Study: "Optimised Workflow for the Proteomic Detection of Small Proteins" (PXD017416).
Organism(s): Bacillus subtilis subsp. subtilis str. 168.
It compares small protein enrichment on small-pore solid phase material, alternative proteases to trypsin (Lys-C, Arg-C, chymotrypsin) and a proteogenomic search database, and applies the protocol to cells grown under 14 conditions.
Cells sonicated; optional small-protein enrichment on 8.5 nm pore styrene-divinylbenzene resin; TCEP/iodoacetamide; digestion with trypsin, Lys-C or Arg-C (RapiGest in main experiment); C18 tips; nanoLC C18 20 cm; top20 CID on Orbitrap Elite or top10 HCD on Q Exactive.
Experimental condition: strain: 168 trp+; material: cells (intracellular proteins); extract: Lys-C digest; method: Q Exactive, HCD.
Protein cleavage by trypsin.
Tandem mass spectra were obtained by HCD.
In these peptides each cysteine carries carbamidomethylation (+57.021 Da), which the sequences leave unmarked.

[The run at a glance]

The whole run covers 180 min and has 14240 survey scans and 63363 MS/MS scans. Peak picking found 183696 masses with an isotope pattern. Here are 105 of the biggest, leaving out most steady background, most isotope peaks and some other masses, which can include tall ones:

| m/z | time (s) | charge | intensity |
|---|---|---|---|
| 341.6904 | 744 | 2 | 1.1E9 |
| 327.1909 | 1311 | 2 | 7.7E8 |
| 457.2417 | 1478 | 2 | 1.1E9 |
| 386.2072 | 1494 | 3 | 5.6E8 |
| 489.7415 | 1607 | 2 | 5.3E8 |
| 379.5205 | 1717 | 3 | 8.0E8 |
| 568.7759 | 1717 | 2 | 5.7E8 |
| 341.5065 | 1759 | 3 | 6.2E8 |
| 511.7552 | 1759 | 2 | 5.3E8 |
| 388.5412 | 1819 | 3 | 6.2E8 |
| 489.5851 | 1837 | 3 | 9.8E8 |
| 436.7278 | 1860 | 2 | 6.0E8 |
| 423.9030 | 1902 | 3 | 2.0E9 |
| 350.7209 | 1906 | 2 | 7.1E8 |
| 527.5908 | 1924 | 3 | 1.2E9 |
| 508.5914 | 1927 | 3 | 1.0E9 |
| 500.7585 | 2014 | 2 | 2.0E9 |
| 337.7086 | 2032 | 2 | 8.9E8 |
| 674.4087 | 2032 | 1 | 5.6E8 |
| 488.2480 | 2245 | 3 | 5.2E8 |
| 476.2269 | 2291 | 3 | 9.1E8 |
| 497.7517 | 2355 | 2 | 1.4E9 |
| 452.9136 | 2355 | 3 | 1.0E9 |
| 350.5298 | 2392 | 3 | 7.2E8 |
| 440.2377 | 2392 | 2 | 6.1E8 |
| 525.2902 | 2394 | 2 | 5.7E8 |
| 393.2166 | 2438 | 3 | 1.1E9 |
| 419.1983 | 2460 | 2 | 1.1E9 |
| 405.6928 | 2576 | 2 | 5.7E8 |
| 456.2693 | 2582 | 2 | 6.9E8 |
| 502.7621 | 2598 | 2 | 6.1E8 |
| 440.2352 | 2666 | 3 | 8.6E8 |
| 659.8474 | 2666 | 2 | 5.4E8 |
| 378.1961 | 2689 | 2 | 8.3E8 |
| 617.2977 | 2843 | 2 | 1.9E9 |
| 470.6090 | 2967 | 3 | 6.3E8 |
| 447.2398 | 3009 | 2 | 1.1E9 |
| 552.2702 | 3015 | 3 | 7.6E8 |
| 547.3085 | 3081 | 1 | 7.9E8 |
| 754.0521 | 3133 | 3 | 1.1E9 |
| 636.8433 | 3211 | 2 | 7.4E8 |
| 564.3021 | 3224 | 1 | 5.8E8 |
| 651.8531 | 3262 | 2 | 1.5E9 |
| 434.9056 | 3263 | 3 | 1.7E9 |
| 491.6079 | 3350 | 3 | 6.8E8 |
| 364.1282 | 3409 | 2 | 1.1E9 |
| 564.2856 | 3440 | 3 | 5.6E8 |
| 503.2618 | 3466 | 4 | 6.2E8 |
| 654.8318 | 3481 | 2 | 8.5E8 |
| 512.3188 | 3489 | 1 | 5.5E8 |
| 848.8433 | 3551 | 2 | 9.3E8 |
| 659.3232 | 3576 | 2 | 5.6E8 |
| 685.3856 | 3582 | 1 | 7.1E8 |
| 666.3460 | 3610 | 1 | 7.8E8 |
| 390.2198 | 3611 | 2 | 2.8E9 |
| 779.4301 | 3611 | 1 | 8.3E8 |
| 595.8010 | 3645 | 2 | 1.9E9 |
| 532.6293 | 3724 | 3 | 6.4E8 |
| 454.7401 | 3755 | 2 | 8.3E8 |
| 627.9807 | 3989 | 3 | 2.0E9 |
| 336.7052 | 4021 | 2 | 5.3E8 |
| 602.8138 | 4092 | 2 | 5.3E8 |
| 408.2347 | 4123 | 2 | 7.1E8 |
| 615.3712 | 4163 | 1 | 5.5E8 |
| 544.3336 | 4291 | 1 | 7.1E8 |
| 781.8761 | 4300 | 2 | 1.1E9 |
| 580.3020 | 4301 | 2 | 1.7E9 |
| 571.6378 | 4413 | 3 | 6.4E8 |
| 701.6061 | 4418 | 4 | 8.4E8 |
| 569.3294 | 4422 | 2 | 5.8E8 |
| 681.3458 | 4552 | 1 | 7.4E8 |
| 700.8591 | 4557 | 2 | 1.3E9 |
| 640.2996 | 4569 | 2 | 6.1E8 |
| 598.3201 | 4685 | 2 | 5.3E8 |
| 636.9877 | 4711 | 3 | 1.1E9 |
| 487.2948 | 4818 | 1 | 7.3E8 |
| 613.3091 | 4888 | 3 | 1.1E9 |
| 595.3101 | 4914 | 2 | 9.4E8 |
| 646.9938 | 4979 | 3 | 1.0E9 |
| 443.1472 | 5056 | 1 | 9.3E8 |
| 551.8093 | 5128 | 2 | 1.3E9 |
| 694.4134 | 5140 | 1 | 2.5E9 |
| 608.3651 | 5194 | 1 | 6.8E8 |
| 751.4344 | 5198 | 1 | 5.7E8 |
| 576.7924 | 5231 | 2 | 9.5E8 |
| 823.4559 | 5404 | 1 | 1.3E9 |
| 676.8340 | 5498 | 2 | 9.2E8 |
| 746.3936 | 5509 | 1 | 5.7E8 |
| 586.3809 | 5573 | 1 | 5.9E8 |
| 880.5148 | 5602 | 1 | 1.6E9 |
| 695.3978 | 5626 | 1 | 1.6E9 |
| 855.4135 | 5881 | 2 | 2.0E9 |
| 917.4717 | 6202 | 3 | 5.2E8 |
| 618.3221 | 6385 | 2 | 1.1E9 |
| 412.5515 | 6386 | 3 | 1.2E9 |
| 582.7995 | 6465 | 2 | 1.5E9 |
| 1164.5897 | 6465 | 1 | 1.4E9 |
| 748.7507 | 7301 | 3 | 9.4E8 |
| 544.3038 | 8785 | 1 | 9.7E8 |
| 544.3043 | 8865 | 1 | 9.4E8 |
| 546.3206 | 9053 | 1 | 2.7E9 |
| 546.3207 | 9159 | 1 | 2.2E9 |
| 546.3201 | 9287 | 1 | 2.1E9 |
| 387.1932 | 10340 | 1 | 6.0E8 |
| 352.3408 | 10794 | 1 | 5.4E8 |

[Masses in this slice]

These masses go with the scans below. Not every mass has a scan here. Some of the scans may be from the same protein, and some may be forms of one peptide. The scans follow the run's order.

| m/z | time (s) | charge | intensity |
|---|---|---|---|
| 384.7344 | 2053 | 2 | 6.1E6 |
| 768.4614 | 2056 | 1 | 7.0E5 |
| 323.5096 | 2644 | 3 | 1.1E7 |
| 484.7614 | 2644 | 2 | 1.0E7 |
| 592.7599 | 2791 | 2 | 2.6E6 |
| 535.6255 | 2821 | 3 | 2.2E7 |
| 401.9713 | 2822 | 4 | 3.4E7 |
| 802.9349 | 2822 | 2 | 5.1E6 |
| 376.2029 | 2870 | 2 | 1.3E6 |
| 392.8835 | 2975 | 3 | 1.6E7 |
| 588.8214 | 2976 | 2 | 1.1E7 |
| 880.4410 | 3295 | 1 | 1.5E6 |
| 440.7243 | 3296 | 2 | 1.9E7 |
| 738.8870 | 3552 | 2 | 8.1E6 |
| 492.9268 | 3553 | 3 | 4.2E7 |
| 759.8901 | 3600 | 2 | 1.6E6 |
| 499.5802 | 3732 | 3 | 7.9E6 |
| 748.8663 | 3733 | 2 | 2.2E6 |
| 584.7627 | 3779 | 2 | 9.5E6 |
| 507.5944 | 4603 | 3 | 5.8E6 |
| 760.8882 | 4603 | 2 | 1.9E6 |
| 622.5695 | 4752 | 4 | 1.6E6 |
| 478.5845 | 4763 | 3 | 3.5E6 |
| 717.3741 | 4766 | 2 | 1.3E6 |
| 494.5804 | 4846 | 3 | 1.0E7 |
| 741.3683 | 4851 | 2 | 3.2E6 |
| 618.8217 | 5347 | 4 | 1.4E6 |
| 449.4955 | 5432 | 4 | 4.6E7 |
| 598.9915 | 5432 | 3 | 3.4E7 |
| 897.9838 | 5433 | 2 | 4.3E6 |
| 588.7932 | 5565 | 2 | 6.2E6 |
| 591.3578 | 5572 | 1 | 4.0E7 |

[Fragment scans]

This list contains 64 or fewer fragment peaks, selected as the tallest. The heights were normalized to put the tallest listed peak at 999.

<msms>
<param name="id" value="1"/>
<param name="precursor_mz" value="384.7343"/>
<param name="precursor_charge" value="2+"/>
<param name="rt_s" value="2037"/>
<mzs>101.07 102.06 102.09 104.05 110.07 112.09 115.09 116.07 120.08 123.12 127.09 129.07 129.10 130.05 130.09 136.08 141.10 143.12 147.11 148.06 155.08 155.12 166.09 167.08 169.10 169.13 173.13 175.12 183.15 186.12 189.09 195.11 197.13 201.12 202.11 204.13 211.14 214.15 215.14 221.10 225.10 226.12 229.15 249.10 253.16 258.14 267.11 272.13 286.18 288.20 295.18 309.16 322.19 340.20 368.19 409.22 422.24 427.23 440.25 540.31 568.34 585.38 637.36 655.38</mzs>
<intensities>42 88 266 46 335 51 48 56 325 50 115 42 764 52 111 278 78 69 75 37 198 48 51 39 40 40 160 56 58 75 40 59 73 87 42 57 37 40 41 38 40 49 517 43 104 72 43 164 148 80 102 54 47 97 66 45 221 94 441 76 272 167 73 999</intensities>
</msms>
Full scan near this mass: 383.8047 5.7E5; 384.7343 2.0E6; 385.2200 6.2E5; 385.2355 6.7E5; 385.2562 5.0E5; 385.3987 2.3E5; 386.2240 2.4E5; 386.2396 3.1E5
Interpretation: ISKGPGPL
ID confidence: secure, 98%
Source protein: Lactate utilization protein B (lutB, O07021)
Matched peaks: a2 (173.13), b2 (201.12), y2-H2O (211.14), y2 (229.15), y3 (286.18), internal GPGP (309.16), internal KGPG (340.20), y5 (440.25), b6 (540.31), y6 (568.34), b7 (637.36), y7 (655.38)

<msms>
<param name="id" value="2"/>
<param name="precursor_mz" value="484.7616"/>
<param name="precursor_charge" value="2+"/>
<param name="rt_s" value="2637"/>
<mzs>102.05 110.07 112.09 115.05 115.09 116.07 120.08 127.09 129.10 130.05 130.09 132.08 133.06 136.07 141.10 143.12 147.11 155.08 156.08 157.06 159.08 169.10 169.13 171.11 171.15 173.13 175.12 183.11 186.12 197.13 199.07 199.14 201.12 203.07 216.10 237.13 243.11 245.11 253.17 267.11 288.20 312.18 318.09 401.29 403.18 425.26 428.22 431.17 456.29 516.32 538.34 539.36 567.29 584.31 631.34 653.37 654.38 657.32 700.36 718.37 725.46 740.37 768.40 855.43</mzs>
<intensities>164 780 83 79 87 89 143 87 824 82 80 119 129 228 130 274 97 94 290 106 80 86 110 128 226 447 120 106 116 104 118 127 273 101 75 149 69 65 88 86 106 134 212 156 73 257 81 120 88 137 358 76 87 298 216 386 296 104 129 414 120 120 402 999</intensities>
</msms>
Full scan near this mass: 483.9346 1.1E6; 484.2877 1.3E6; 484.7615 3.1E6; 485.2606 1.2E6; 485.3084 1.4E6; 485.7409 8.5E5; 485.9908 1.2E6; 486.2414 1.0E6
Interpretation: ISDDIIRH
ID confidence: secure, 99%
Source protein: Small ribosomal subunit protein bS6 (rpsF, P21468)
Matched peaks: imm H (110.07), imm R-NH3 (112.09), y1 (156.08), a2 (173.13), b2-H2O (183.11), b2 (201.12), y2 (312.18), internal SDD (318.09), a4 (403.18), y3 (425.26), y7++ (428.22), b4 (431.17), y4 (538.34), y5 (653.37), y6 (768.40), y7 (855.43)

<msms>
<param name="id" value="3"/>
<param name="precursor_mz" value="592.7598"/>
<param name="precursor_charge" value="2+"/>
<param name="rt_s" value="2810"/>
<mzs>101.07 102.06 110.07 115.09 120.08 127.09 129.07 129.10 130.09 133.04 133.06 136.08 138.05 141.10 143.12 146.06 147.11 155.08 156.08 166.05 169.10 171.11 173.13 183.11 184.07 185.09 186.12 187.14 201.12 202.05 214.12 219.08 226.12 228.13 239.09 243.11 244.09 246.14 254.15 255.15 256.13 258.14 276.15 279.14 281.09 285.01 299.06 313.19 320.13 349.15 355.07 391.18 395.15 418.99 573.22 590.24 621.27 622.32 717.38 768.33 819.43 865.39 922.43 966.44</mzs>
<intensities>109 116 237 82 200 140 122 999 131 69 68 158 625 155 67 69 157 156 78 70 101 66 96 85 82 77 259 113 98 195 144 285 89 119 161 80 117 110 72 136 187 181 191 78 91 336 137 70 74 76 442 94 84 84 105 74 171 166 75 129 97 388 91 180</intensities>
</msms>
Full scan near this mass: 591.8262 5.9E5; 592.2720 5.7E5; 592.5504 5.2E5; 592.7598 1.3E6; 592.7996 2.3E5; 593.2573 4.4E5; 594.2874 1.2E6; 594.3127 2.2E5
Interpretation: AM(ox)TPFTEDEK
ID confidence: secure, 99%
Source protein: Lactate utilization protein B (lutB, O07021)
Matched peaks: imm E (102.06), imm F (120.08), y1-H2O (129.10), y1-NH3 (130.09), y1 (147.11), b2-CH4SO (155.08), b2 (219.08), b3-CH4SO (256.13), y2-H2O (258.14), y2 (276.15), b3 (320.13), y3 (391.18), internal PFTED (590.24), y5 (621.27), y6 (768.33), y7 (865.39), y8 (966.44)

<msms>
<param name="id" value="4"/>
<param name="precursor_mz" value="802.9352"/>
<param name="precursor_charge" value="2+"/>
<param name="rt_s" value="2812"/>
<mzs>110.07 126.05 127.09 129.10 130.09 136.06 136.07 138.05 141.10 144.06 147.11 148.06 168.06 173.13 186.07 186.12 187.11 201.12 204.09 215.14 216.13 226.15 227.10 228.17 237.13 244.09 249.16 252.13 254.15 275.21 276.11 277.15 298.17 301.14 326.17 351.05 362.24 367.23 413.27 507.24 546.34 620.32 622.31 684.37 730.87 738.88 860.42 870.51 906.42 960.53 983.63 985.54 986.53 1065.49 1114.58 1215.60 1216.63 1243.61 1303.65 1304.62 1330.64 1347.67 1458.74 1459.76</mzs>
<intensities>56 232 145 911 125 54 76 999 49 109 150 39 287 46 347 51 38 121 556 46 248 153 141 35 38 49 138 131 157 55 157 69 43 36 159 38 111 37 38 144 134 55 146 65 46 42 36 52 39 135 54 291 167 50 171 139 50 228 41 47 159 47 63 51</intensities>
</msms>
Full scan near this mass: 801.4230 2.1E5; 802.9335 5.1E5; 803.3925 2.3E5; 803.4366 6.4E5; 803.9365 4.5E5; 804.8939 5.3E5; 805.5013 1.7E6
Interpretation: YIIRPNIDEESKK
ID confidence: secure, 99%
Source protein: Small ribosomal subunit protein bS6 (rpsF, P21468)
Matched peaks: y1-H2O (129.10), y1-NH3 (130.09), imm Y (136.07), y1 (147.11), a2 (249.16), y2 (275.21), b2 (277.15), y3 (362.24), b4 (546.34), y5 (620.32), b10++ (622.31), b7 (870.51), b8 (985.54), b9 (1114.58), y10 (1215.60), b10 (1243.61), b11 (1330.64), b12 (1458.74)

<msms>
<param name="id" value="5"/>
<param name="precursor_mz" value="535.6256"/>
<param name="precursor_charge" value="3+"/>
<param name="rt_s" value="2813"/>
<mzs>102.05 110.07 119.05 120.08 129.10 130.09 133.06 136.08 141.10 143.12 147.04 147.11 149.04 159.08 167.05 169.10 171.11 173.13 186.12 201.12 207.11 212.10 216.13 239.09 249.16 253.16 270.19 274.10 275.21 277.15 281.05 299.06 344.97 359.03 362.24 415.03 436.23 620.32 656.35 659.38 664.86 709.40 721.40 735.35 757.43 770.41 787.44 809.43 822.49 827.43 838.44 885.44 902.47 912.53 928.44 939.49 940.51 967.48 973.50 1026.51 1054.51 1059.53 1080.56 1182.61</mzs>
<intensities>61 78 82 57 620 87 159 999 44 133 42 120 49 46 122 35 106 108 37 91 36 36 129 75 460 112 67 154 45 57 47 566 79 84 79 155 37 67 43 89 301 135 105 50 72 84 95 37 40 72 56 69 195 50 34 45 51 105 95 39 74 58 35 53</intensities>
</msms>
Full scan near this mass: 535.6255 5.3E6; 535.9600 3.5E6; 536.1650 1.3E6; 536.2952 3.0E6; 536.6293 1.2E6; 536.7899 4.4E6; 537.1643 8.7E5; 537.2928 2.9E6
Same neutral mass as scan 4, at another charge and at about the same time. The peaks in common include scan 4's b2, y1, y2, y3 and y5.
Interpretation: YIIRPNIDEESKK
ID confidence: secure, 99%
Source protein: Small ribosomal subunit protein bS6 (rpsF, P21468)
Matched peaks: imm E (102.05), y1-H2O (129.10), y1-NH3 (130.09), imm Y (136.08), y1 (147.11), a2 (249.16), y2 (275.21), b2 (277.15), y3 (362.24), y5 (620.32), y11-NH3++ (656.35), y11++ (664.86), y12++ (721.40), y6 (735.35), b6 (757.43), y9 (1059.53)

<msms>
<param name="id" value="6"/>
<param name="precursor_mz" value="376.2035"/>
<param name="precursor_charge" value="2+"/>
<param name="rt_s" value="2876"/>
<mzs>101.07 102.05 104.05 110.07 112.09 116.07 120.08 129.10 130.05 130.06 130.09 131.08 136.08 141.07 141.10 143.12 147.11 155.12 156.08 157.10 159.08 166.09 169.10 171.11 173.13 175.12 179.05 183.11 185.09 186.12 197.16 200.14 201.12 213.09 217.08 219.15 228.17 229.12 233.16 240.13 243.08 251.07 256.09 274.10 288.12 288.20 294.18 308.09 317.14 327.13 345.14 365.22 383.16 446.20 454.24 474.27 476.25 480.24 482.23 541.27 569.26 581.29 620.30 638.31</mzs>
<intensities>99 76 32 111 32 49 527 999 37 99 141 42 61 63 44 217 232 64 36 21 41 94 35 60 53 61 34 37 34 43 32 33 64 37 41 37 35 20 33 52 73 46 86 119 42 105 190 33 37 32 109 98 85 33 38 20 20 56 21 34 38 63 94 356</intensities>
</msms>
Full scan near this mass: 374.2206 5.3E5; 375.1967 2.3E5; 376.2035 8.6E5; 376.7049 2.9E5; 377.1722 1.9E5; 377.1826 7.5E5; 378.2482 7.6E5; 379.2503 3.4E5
Interpretation: IGTDAFK
ID confidence: secure, 99%
Source protein: Lactate utilization protein B (lutB, O07021)
Matched peaks: imm F (120.08), y1-H2O (129.10), y1-NH3 (130.09), a2 (143.12), y1 (147.11), b2 (171.11), internal GTD-H2O (256.09), internal GTD (274.10), internal TDA (288.12), y2 (294.18), internal GTDA (345.14), y3 (365.22), y4 (480.24), y5 (581.29), y6-H2O (620.30), y6 (638.31)

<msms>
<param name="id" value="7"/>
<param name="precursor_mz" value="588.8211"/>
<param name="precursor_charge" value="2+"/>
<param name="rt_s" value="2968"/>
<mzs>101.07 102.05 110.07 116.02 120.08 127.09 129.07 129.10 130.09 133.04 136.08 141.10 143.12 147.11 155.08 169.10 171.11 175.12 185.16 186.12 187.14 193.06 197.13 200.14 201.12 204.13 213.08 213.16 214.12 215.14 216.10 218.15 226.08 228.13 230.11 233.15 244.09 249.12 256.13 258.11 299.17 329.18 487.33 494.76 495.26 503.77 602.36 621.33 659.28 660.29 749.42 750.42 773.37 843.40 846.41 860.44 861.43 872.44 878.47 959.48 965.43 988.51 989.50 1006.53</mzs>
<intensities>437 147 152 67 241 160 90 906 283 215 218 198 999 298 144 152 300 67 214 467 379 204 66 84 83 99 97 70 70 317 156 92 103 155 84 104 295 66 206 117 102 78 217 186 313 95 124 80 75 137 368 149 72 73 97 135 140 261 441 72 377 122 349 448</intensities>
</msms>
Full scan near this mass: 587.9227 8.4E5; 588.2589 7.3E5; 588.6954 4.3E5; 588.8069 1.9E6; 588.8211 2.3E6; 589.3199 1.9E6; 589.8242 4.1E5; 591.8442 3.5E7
Interpretation: AVQEFDRLAK
ID confidence: secure, 99%
Source protein: Small ribosomal subunit protein bS6 (rpsF, P21468)
Matched peaks: imm Q (101.07), imm E (102.05), imm F (120.08), y1-H2O (129.10), y1-NH3 (130.09), a2 (143.12), y1 (147.11), b2 (171.11), y2-H2O (200.14), y2-NH3 (201.12), y2 (218.15), internal VQ (228.13), internal QE-CO (230.11), internal QE (258.11), b3 (299.17), y4 (487.33), y8-H2O++ (494.76), y8-NH3++ (495.26), y8++ (503.77), y5 (602.36), y6 (749.42), b7 (846.41), y7-NH3 (861.43), y7 (878.47), b8 (959.48), y8-H2O (988.51), y8-NH3 (989.50), y8 (1006.53)

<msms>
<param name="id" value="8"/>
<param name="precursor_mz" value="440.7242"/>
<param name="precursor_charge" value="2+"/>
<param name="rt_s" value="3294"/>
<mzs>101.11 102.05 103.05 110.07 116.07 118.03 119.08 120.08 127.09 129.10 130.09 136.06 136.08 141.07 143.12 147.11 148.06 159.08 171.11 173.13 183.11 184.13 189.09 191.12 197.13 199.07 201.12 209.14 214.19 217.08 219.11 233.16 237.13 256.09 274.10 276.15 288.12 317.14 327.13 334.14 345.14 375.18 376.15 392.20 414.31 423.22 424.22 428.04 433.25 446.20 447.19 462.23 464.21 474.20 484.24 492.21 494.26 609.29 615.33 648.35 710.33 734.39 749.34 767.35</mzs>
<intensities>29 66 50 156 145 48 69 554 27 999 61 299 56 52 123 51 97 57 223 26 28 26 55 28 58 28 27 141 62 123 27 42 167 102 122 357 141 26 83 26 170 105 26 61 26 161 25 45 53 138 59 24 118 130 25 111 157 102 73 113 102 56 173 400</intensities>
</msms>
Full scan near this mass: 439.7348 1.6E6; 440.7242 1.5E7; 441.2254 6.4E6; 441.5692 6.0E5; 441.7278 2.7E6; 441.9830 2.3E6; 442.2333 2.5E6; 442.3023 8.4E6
Compared with scan 6, this peptide measures about 129.04 Da heavier. Recurring here: scan 6's b2. Shifted by that mass: that scan's y2 to 423.22 (y3 here), y3 to 494.26 (y4 here), y4 to 609.29 (y5 here), y5 to 710.33 (y6 here), y6 to 767.35 (y7 here).
Interpretation: IGTDAFKE
ID confidence: secure, 99%
Source protein: Lactate utilization protein B (lutB, O07021)
Matched peaks: imm K (101.11), imm E (102.05), imm F (120.08), a2 (143.12), y1 (148.06), b2 (171.11), internal GTD-H2O (256.09), internal GTD (274.10), internal TDA (288.12), internal DAF (334.14), internal GTDA (345.14), y7-H2O++ (375.18), y3 (423.22), internal DAFK (462.23), y4 (494.26), y5 (609.29), y6 (710.33), y7-H2O (749.34), y7 (767.35)

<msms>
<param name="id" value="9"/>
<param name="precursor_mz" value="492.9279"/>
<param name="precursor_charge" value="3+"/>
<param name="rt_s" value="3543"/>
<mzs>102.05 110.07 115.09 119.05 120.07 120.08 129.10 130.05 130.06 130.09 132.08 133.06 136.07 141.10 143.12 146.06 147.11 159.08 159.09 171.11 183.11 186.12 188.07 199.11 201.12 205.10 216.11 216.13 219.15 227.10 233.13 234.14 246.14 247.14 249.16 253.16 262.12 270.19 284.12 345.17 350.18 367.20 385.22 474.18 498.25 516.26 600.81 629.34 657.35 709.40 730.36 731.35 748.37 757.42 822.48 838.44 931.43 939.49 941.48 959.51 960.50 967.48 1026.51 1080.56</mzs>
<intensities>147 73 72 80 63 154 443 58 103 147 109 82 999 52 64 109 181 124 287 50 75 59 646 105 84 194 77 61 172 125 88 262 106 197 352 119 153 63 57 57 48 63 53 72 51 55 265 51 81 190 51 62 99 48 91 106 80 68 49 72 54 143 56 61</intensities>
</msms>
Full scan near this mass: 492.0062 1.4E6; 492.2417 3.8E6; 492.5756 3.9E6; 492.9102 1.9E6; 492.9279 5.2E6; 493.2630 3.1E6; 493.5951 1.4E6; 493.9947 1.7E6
Compared with scan 5, this peptide measures about 128.09 Da lighter. Recurring here: scan 5's b6 and y1. Shifted by that mass, divided by the ion's charge: scan 5's y3 to 234.14 (y2 here), y9 to 931.43 (y8 here), y11++ to 600.81 (y10++ here), y12++ to 657.35 (y11++ here).
Interpretation: YIIRPNIDEESK
ID confidence: secure, 99%
Source protein: Small ribosomal subunit protein bS6 (rpsF, P21468)
Matched peaks: imm E (102.05), y1-H2O (129.10), y1-NH3 (130.09), imm Y (136.07), y1 (147.11), y2-H2O (216.13), y2 (234.14), a2 (249.16), y3-H2O (345.17), y10++ (600.81), y11++ (657.35), b6 (757.42), y8 (931.43)

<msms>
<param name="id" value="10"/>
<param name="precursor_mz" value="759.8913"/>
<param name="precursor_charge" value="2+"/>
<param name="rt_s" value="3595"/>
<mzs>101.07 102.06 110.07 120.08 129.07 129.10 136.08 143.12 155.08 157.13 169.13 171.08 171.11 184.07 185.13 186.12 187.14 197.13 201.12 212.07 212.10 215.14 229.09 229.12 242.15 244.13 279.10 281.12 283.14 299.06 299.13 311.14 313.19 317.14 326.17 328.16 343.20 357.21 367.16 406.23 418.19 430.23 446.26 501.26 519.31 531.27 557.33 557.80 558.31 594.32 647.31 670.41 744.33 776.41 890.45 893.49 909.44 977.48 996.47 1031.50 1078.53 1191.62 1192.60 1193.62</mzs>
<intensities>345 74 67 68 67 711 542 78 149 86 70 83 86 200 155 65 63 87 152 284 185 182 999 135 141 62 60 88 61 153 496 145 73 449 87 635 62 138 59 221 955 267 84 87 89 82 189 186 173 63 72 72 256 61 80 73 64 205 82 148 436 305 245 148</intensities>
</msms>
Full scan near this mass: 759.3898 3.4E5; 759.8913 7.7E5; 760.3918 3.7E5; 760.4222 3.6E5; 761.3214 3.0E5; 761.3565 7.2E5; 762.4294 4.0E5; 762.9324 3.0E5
Interpretation: NNVLTSNGAEITGTK
ID confidence: secure, 99%
Source protein: Small ribosomal subunit protein bS6 (rpsF, P21468)
Matched peaks: imm E (102.06), y1-H2O (129.10), b2-NH3 (212.07), b2 (229.09), b3-NH3 (311.14), b3 (328.16), y4 (406.23), y5 (519.31), y8 (776.41), y9 (890.45), y10 (977.48), y11 (1078.53), y12 (1191.62)

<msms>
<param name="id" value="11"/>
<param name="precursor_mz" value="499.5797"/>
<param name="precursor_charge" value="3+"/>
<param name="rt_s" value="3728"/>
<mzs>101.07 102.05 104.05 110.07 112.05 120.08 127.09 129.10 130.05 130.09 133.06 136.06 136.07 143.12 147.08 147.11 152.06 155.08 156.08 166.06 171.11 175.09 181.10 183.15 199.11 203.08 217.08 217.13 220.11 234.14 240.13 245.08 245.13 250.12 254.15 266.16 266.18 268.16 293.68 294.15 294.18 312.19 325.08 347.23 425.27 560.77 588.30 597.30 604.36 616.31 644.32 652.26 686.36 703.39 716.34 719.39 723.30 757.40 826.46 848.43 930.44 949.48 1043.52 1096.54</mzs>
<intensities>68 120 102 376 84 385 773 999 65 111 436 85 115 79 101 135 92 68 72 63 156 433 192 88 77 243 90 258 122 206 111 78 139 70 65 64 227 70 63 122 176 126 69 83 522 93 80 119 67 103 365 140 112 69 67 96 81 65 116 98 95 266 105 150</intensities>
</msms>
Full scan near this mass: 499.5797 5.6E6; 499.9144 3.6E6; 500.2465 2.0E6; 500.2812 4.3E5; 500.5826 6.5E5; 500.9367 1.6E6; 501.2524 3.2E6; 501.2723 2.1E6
Interpretation: AMTPFTEDEKISK
ID confidence: secure, 99%
Source protein: Lactate utilization protein B (lutB, O07021)
Matched peaks: imm E (102.05), imm M (104.05), imm F (120.08), y1-H2O (129.10), y1-NH3 (130.09), y1 (147.11), a2 (175.09), b2 (203.08), y2 (234.14), y5-H2O++ (293.68), y3 (347.23), y10-H2O++ (588.30), y10++ (597.30), y5 (604.36), y6 (719.39), y7 (848.43), y8 (949.48), y9 (1096.54)

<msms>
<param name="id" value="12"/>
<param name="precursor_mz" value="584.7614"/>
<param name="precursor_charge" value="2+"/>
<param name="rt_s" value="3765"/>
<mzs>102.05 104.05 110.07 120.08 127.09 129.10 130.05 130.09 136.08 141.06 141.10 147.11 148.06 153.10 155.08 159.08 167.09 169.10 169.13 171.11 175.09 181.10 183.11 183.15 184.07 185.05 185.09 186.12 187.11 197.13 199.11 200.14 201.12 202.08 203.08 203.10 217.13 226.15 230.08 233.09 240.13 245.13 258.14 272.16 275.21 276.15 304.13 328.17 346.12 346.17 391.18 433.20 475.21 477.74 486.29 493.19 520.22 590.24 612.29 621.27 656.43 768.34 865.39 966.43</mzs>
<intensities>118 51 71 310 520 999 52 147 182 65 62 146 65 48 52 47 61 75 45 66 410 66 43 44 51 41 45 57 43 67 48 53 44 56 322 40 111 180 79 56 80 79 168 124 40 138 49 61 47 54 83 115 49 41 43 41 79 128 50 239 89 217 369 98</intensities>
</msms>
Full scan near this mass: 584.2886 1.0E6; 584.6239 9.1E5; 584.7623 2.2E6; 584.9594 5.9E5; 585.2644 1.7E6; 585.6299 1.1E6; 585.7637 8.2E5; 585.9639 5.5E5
Compared with scan 3, this peptide measures about 16.00 Da lighter. The peaks in common include scan 3's y1, y2, y3, y5, y6, y7 and y8. Shifted by that mass: scan 3's b2 to 203.08, b3 to 304.13.
Interpretation: AMTPFTEDEK
ID confidence: secure, 99%
Source protein: Lactate utilization protein B (lutB, O07021)
Matched peaks: imm E (102.05), imm M (104.05), imm F (120.08), y1-H2O (129.10), y1-NH3 (130.09), y1 (147.11), a2 (175.09), b2 (203.08), y2-H2O (258.14), y2 (276.15), b3 (304.13), internal TPF-H2O (328.17), internal TED (346.12), internal TPF (346.17), y3 (391.18), y7++ (433.20), internal PFTE (475.21), internal FTED (493.19), y4 (520.22), internal PFTED (590.24), y5 (621.27), y6 (768.34), y7 (865.39), y8 (966.43)

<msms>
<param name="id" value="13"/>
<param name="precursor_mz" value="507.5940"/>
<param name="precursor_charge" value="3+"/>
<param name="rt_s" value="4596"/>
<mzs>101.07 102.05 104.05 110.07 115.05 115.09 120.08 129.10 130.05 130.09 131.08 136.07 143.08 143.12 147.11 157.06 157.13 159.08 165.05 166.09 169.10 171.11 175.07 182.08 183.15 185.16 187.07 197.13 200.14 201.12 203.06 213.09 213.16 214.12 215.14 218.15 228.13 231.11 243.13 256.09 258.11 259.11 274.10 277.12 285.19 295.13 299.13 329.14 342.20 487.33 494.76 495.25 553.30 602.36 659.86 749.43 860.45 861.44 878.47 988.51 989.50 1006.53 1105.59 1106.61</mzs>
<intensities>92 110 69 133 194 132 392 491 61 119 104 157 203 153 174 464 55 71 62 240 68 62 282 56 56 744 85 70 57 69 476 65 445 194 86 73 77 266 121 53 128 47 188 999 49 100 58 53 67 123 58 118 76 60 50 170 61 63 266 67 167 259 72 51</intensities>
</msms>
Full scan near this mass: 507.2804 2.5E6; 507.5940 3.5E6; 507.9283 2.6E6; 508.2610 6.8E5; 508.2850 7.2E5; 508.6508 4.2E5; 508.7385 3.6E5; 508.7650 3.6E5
Compared with scan 7, the neutral mass is about 344.13 Da heavier. The peaks in common include that scan's y1, y2, y4, y5, y6, y7 and y8.
Interpretation: SDAAAVQEFDRLAK
ID confidence: secure, 99%
Source protein: Small ribosomal subunit protein bS6 (rpsF, P21468)
Matched peaks: imm Q (101.07), imm E (102.05), imm F (120.08), y1-H2O (129.10), y1-NH3 (130.09), y1 (147.11), a2 (175.07), y2-H2O (200.14), y2-NH3 (201.12), b2 (203.06), internal AAA (214.12), y2 (218.15), b3-H2O (256.09), internal DAA (258.11), b3 (274.10), internal DAAA (329.14), y4 (487.33), y8-H2O++ (494.76), y8-NH3++ (495.25), y9++ (553.30), y5 (602.36), y12++ (659.86), y6 (749.43), y7-H2O (860.45), y7-NH3 (861.44), y7 (878.47), y8-H2O (988.51), y8-NH3 (989.50), y8 (1006.53), y9 (1105.59)

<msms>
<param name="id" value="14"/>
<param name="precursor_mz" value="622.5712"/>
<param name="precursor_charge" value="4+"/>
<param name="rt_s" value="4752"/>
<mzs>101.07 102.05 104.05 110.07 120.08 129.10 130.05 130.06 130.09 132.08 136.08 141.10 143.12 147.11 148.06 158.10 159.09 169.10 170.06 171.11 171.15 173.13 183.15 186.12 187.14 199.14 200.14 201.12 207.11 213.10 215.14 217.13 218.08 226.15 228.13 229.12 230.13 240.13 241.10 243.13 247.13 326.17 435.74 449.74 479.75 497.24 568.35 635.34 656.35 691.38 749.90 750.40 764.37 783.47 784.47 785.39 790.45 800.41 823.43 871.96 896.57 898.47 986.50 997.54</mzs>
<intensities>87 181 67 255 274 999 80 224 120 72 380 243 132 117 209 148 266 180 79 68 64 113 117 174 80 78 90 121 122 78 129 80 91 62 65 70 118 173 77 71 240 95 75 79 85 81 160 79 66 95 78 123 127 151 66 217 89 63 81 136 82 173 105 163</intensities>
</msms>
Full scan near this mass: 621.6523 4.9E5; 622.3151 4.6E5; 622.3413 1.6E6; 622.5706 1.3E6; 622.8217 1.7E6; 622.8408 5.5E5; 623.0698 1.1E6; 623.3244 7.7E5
Interpretation: WAPAAM(ox)TPFTEDEKISKGPGPLK
ID confidence: probable, 90%
Source protein: Lactate utilization protein B (lutB, O07021)
Matched peaks: imm E (102.05), imm M (104.05), imm F (120.08), y1-H2O (129.10), y1-NH3 (130.09), y1 (147.11), imm W (159.09), a2 (230.13), b5 (497.24), y6 (568.35), y14++ (749.90), y14++ M+1 (750.40), y8 (783.47), y15++ (823.43), y16++ (871.96), y9 (896.57)

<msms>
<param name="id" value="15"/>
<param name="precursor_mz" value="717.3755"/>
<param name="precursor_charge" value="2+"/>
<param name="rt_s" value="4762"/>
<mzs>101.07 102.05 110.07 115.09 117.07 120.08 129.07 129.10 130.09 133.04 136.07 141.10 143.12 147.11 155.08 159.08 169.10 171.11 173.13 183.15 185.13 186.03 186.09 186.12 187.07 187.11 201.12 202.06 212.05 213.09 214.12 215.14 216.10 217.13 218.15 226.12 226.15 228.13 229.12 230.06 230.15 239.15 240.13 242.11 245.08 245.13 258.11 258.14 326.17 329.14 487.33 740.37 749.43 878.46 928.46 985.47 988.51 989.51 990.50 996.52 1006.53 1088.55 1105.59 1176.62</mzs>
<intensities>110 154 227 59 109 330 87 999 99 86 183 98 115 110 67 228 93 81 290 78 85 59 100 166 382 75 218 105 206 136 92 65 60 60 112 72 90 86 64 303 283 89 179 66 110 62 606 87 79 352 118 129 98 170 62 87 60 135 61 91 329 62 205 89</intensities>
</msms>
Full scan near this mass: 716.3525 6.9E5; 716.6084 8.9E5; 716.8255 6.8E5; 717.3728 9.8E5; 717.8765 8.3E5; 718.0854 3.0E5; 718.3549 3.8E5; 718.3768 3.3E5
Against scan 13, the neutral mass is about 87.02 Da lighter. The peaks in common include that scan's y1, y2, y4, y6, y7, y8 and y9.
Interpretation: DAAAVQEFDRLAK
ID confidence: secure, 99%
Source protein: Small ribosomal subunit protein bS6 (rpsF, P21468)
Matched peaks: imm Q (101.07), imm E (102.05), imm F (120.08), y1-H2O (129.10), y1-NH3 (130.09), y1 (147.11), a2 (159.08), b2 (187.07), y2-NH3 (201.12), internal AAA (214.12), y2 (218.15), b3 (258.11), b4 (329.14), y4 (487.33), y6 (749.43), y7 (878.46), y8-H2O (988.51), y8-NH3 (989.51), y8 (1006.53), y9 (1105.59), y10 (1176.62)

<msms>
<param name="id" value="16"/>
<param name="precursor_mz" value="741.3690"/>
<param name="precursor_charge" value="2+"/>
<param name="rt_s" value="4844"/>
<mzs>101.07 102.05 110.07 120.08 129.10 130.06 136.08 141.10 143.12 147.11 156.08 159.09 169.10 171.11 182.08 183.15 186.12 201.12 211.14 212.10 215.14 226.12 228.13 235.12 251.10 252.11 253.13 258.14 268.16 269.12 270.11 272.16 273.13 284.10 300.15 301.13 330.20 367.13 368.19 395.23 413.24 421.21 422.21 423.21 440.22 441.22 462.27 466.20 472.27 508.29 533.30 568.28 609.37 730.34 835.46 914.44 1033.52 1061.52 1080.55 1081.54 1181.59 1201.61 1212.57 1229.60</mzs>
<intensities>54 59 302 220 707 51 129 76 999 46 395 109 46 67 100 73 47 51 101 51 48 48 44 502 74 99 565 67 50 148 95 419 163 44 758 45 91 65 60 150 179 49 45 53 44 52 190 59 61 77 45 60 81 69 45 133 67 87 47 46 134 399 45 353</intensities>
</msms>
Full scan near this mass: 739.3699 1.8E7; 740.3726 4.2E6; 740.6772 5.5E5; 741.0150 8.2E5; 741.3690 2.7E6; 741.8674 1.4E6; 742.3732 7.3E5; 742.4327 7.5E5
Interpretation: NWTQIRDFPAPH
ID confidence: secure, 98%
Source protein: Lactate utilization protein B (lutB, O07021)
Matched peaks: imm Q (101.07), imm H (110.07), imm F (120.08), y1 (156.08), imm W (159.09), y2-H2O (235.12), y2 (253.13), a2 (273.13), b2-NH3 (284.10), b2 (301.13), y4 (421.21), y5 (568.28), b7 (914.44), a8 (1033.52), b8 (1061.52), y9 (1080.55), y10 (1181.59), a10 (1201.61), b10-NH3 (1212.57), b10 (1229.60)

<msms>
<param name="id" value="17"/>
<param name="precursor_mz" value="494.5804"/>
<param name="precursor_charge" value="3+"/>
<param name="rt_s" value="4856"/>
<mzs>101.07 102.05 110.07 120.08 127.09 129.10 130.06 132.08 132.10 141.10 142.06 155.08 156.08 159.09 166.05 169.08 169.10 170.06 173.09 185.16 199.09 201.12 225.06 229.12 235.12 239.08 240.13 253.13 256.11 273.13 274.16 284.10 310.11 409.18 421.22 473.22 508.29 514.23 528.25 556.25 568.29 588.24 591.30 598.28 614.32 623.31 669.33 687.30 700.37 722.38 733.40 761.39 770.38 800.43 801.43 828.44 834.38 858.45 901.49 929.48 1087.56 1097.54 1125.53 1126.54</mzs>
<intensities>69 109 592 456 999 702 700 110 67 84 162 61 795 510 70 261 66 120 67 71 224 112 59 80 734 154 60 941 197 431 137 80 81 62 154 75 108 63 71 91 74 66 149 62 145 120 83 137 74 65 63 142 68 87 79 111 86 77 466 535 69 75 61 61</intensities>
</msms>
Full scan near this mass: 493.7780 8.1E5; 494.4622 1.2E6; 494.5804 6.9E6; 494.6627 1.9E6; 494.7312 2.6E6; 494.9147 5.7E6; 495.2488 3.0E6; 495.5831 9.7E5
The same neutral mass as scan 16, at another charge and at about the same time. Shared peaks include that scan's y1, y2, y4 and y5.
Interpretation: NWTQIRDFPAPH
ID confidence: probable, 85%
Also possible: something unlisted (outside chance, 15%)
Source protein: Lactate utilization protein B (lutB, O07021)
Matched peaks: imm Q (101.07), imm H (110.07), imm F (120.08), y1 (156.08), imm W (159.09), y2-H2O (235.12), y2 (253.13), a2 (273.13), b2-NH3 (284.10), y4 (421.22), y5 (568.29), y10++ (591.30)

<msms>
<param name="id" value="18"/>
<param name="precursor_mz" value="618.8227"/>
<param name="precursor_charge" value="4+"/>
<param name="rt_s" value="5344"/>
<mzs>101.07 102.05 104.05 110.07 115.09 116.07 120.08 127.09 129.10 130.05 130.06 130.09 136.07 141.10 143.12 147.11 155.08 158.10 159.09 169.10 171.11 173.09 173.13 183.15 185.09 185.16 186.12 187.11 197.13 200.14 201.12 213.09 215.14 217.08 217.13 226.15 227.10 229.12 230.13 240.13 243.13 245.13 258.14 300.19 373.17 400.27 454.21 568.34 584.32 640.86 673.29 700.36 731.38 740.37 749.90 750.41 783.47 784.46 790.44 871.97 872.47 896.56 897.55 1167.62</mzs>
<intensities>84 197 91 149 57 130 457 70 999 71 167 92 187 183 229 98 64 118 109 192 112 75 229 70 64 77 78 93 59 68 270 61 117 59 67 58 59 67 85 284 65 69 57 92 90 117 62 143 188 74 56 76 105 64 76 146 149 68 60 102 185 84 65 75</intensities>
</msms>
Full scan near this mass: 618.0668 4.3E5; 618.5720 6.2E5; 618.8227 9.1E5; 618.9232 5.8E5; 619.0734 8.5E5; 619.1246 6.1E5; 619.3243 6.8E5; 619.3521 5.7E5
Interpretation: WAPAAMTPFTEDEKISKGPGPLK with an M+1 precursor
ID confidence: probable, 90%
Source protein: Lactate utilization protein B (lutB, O07021)
Matched peaks: imm E (102.05), imm M (104.05), imm F (120.08), y1-H2O (129.10), y1-NH3 (130.09), y1 (147.11), imm W (159.09), a2 (230.13), y6 (568.34), y14++ (749.90), y14++ M+1 (750.41), y8 (783.47), y16++ (871.97), y16++ M+1 (872.47), y9 (896.56)

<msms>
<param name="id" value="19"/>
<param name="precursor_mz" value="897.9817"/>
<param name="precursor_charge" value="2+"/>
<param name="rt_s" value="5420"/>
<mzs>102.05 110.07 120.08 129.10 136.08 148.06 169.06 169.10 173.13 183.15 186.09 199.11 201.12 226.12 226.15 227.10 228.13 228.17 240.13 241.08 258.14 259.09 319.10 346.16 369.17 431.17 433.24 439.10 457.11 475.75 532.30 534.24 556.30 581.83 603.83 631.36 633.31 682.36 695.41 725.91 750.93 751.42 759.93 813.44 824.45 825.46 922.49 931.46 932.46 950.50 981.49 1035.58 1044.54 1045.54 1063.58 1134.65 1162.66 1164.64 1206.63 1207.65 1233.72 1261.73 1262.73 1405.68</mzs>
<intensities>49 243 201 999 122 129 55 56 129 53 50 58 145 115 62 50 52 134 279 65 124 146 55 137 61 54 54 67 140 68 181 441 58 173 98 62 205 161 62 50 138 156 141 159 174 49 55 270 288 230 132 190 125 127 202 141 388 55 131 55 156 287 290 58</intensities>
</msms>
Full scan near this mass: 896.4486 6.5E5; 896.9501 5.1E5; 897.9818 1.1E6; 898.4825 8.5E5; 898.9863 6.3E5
Interpretation: ISDDIIRHIVVKEEE
ID confidence: secure, 99%
Source protein: Small ribosomal subunit protein bS6 (rpsF, P21468)
Matched peaks: imm E (102.05), imm H (110.07), y1 (148.06), a2 (173.13), b2 (201.12), internal VK (228.17), internal KE-H2O (240.13), internal KE (258.14), y2-H2O (259.09), b4 (431.17), b8++ (475.75), b9++ (532.30), y4 (534.24), b10++ (581.83), b11++ (631.36), y5 (633.31), b12++ (695.41), b13-H2O++ (750.93), b13-NH3++ (751.42), b13++ (759.93), b7 (813.44), b14++ (824.45), b8 (950.50), a9 (1035.58), b9 (1063.58), a10 (1134.65), b10 (1162.66), a11 (1233.72), b11 (1261.73), b11 M+1 (1262.73)

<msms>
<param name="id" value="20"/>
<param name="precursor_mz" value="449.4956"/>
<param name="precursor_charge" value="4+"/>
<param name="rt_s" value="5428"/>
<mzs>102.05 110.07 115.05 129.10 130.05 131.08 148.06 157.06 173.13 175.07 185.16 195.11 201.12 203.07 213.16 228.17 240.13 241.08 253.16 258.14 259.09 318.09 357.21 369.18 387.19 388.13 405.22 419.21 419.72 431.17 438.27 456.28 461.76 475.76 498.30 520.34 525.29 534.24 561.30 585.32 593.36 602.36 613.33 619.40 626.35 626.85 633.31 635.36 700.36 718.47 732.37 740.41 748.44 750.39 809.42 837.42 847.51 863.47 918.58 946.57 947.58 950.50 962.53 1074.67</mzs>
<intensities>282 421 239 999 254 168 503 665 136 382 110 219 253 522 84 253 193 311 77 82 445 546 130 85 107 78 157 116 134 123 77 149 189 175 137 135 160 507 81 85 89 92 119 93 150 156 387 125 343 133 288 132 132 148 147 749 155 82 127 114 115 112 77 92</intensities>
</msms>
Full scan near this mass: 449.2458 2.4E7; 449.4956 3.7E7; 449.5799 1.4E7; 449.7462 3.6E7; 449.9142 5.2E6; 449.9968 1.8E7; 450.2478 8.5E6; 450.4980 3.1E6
The same neutral mass as scan 19, in a different charge state and at about the same time. Shared peaks include scan 19's b2, b4, b8, b8++, y1, y4 and y5.
Interpretation: ISDDIIRHIVVKEEE
ID confidence: secure, 99%
Source protein: Small ribosomal subunit protein bS6 (rpsF, P21468)
Matched peaks: imm E (102.05), imm H (110.07), y1-H2O (130.05), y1 (148.06), a2 (173.13), b2 (201.12), y2-H2O (259.09), internal SDD (318.09), internal VKE (357.21), internal KEE-H2O (369.18), internal KEE (387.19), y3-H2O (388.13), b4 (431.17), internal VVKE (456.28), b8++ (475.76), internal DIIR (498.30), internal IIRH (520.34), y4 (534.24), y14+++ (561.30), y10++ (626.35), y10++ M+1 (626.85), y5 (633.31), y6 (732.37), y12++ (740.41), b8 (950.50)

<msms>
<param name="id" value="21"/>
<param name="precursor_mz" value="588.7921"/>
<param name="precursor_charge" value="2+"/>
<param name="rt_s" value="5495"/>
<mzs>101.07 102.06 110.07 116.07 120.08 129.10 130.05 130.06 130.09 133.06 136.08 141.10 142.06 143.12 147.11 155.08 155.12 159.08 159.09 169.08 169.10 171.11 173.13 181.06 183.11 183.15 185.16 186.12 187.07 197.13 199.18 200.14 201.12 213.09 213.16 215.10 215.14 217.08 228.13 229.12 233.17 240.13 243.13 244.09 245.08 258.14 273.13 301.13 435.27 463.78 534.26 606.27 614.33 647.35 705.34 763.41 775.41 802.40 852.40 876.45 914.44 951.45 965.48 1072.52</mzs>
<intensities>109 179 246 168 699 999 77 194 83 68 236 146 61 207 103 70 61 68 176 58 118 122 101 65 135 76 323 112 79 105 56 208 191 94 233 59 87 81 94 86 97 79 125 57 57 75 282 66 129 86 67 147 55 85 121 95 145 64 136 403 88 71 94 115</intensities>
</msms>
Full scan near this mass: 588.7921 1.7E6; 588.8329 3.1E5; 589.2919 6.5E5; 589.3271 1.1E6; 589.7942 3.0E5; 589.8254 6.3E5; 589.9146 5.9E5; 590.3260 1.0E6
Against scan 16, this peptide measures about 305.15 Da lighter. Shared peaks include that scan's b2 and b7. Moved by the same mass: scan 16's y9 to 775.41 (y6 here), y10 to 876.45 (y7 here).
Interpretation: NWTQIRDFP
ID confidence: probable, 90%
Source protein: Lactate utilization protein B (lutB, O07021)
Matched peaks: imm Q (101.07), y1 (116.07), imm F (120.08), imm W (159.09), a2 (273.13), b2 (301.13), y4 (534.26), y5 (647.35), y6 (775.41), y7 (876.45), b7 (914.44)

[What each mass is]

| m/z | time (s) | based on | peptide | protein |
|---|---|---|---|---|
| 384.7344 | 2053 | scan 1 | ISKGPGPL | lutB |
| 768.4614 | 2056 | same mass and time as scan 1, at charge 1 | ISKGPGPL | lutB |
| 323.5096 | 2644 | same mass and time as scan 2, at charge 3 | ISDDIIRH | rpsF |
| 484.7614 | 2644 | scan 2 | ISDDIIRH | rpsF |
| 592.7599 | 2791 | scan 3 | AM(ox)TPFTEDEK | lutB |
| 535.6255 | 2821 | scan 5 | YIIRPNIDEESKK | rpsF |
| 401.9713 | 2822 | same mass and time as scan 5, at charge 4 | YIIRPNIDEESKK | rpsF |
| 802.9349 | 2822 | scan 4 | YIIRPNIDEESKK | rpsF |
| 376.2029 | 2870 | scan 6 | IGTDAFK | lutB |
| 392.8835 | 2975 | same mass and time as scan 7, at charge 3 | AVQEFDRLAK | rpsF |
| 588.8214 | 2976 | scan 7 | AVQEFDRLAK | rpsF |
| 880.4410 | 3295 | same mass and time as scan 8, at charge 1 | IGTDAFKE | lutB |
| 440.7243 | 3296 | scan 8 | IGTDAFKE | lutB |
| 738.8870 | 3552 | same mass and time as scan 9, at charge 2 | YIIRPNIDEESK | rpsF |
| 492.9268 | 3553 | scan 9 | YIIRPNIDEESK | rpsF |
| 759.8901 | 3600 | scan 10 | NNVLTSNGAEITGTK | rpsF |
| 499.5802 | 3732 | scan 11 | AMTPFTEDEKISK | lutB |
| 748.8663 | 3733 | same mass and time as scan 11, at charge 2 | AMTPFTEDEKISK | lutB |
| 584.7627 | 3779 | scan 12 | AMTPFTEDEK | lutB |
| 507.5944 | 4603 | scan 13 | SDAAAVQEFDRLAK | rpsF |
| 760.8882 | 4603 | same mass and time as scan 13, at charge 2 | SDAAAVQEFDRLAK | rpsF |
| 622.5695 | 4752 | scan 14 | WAPAAM(ox)TPFTEDEKISKGPGPLK | lutB |
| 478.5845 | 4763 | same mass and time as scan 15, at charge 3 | DAAAVQEFDRLAK | rpsF |
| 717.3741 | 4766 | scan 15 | DAAAVQEFDRLAK | rpsF |
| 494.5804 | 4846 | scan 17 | NWTQIRDFPAPH | lutB |
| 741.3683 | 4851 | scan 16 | NWTQIRDFPAPH | lutB |
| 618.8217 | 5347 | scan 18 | WAPAAMTPFTEDEKISKGPGPLK with an M+1 precursor | lutB |
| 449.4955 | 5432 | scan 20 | ISDDIIRHIVVKEEE | rpsF |
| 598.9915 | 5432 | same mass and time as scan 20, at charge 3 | ISDDIIRHIVVKEEE | rpsF |
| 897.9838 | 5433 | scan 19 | ISDDIIRHIVVKEEE | rpsF |
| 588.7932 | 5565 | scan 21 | NWTQIRDFP | lutB |
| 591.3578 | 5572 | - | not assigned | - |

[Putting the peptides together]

- Scans 1, 3, 6, 8, 11, 12, 14, 16, 17, 18 and 21: 8 peptides of Lactate utilization protein B (lutB, O07021). These scans cover residues 5-12 and 424-458 of its 479 residues.
- Scans 2, 4, 5, 7, 9, 10, 13, 15, 19 and 20: 8 peptides of Small ribosomal subunit protein bS6 (rpsF, P21468). These scans cover residues 8-20, 27-41 and 67-95 of its 95 residues.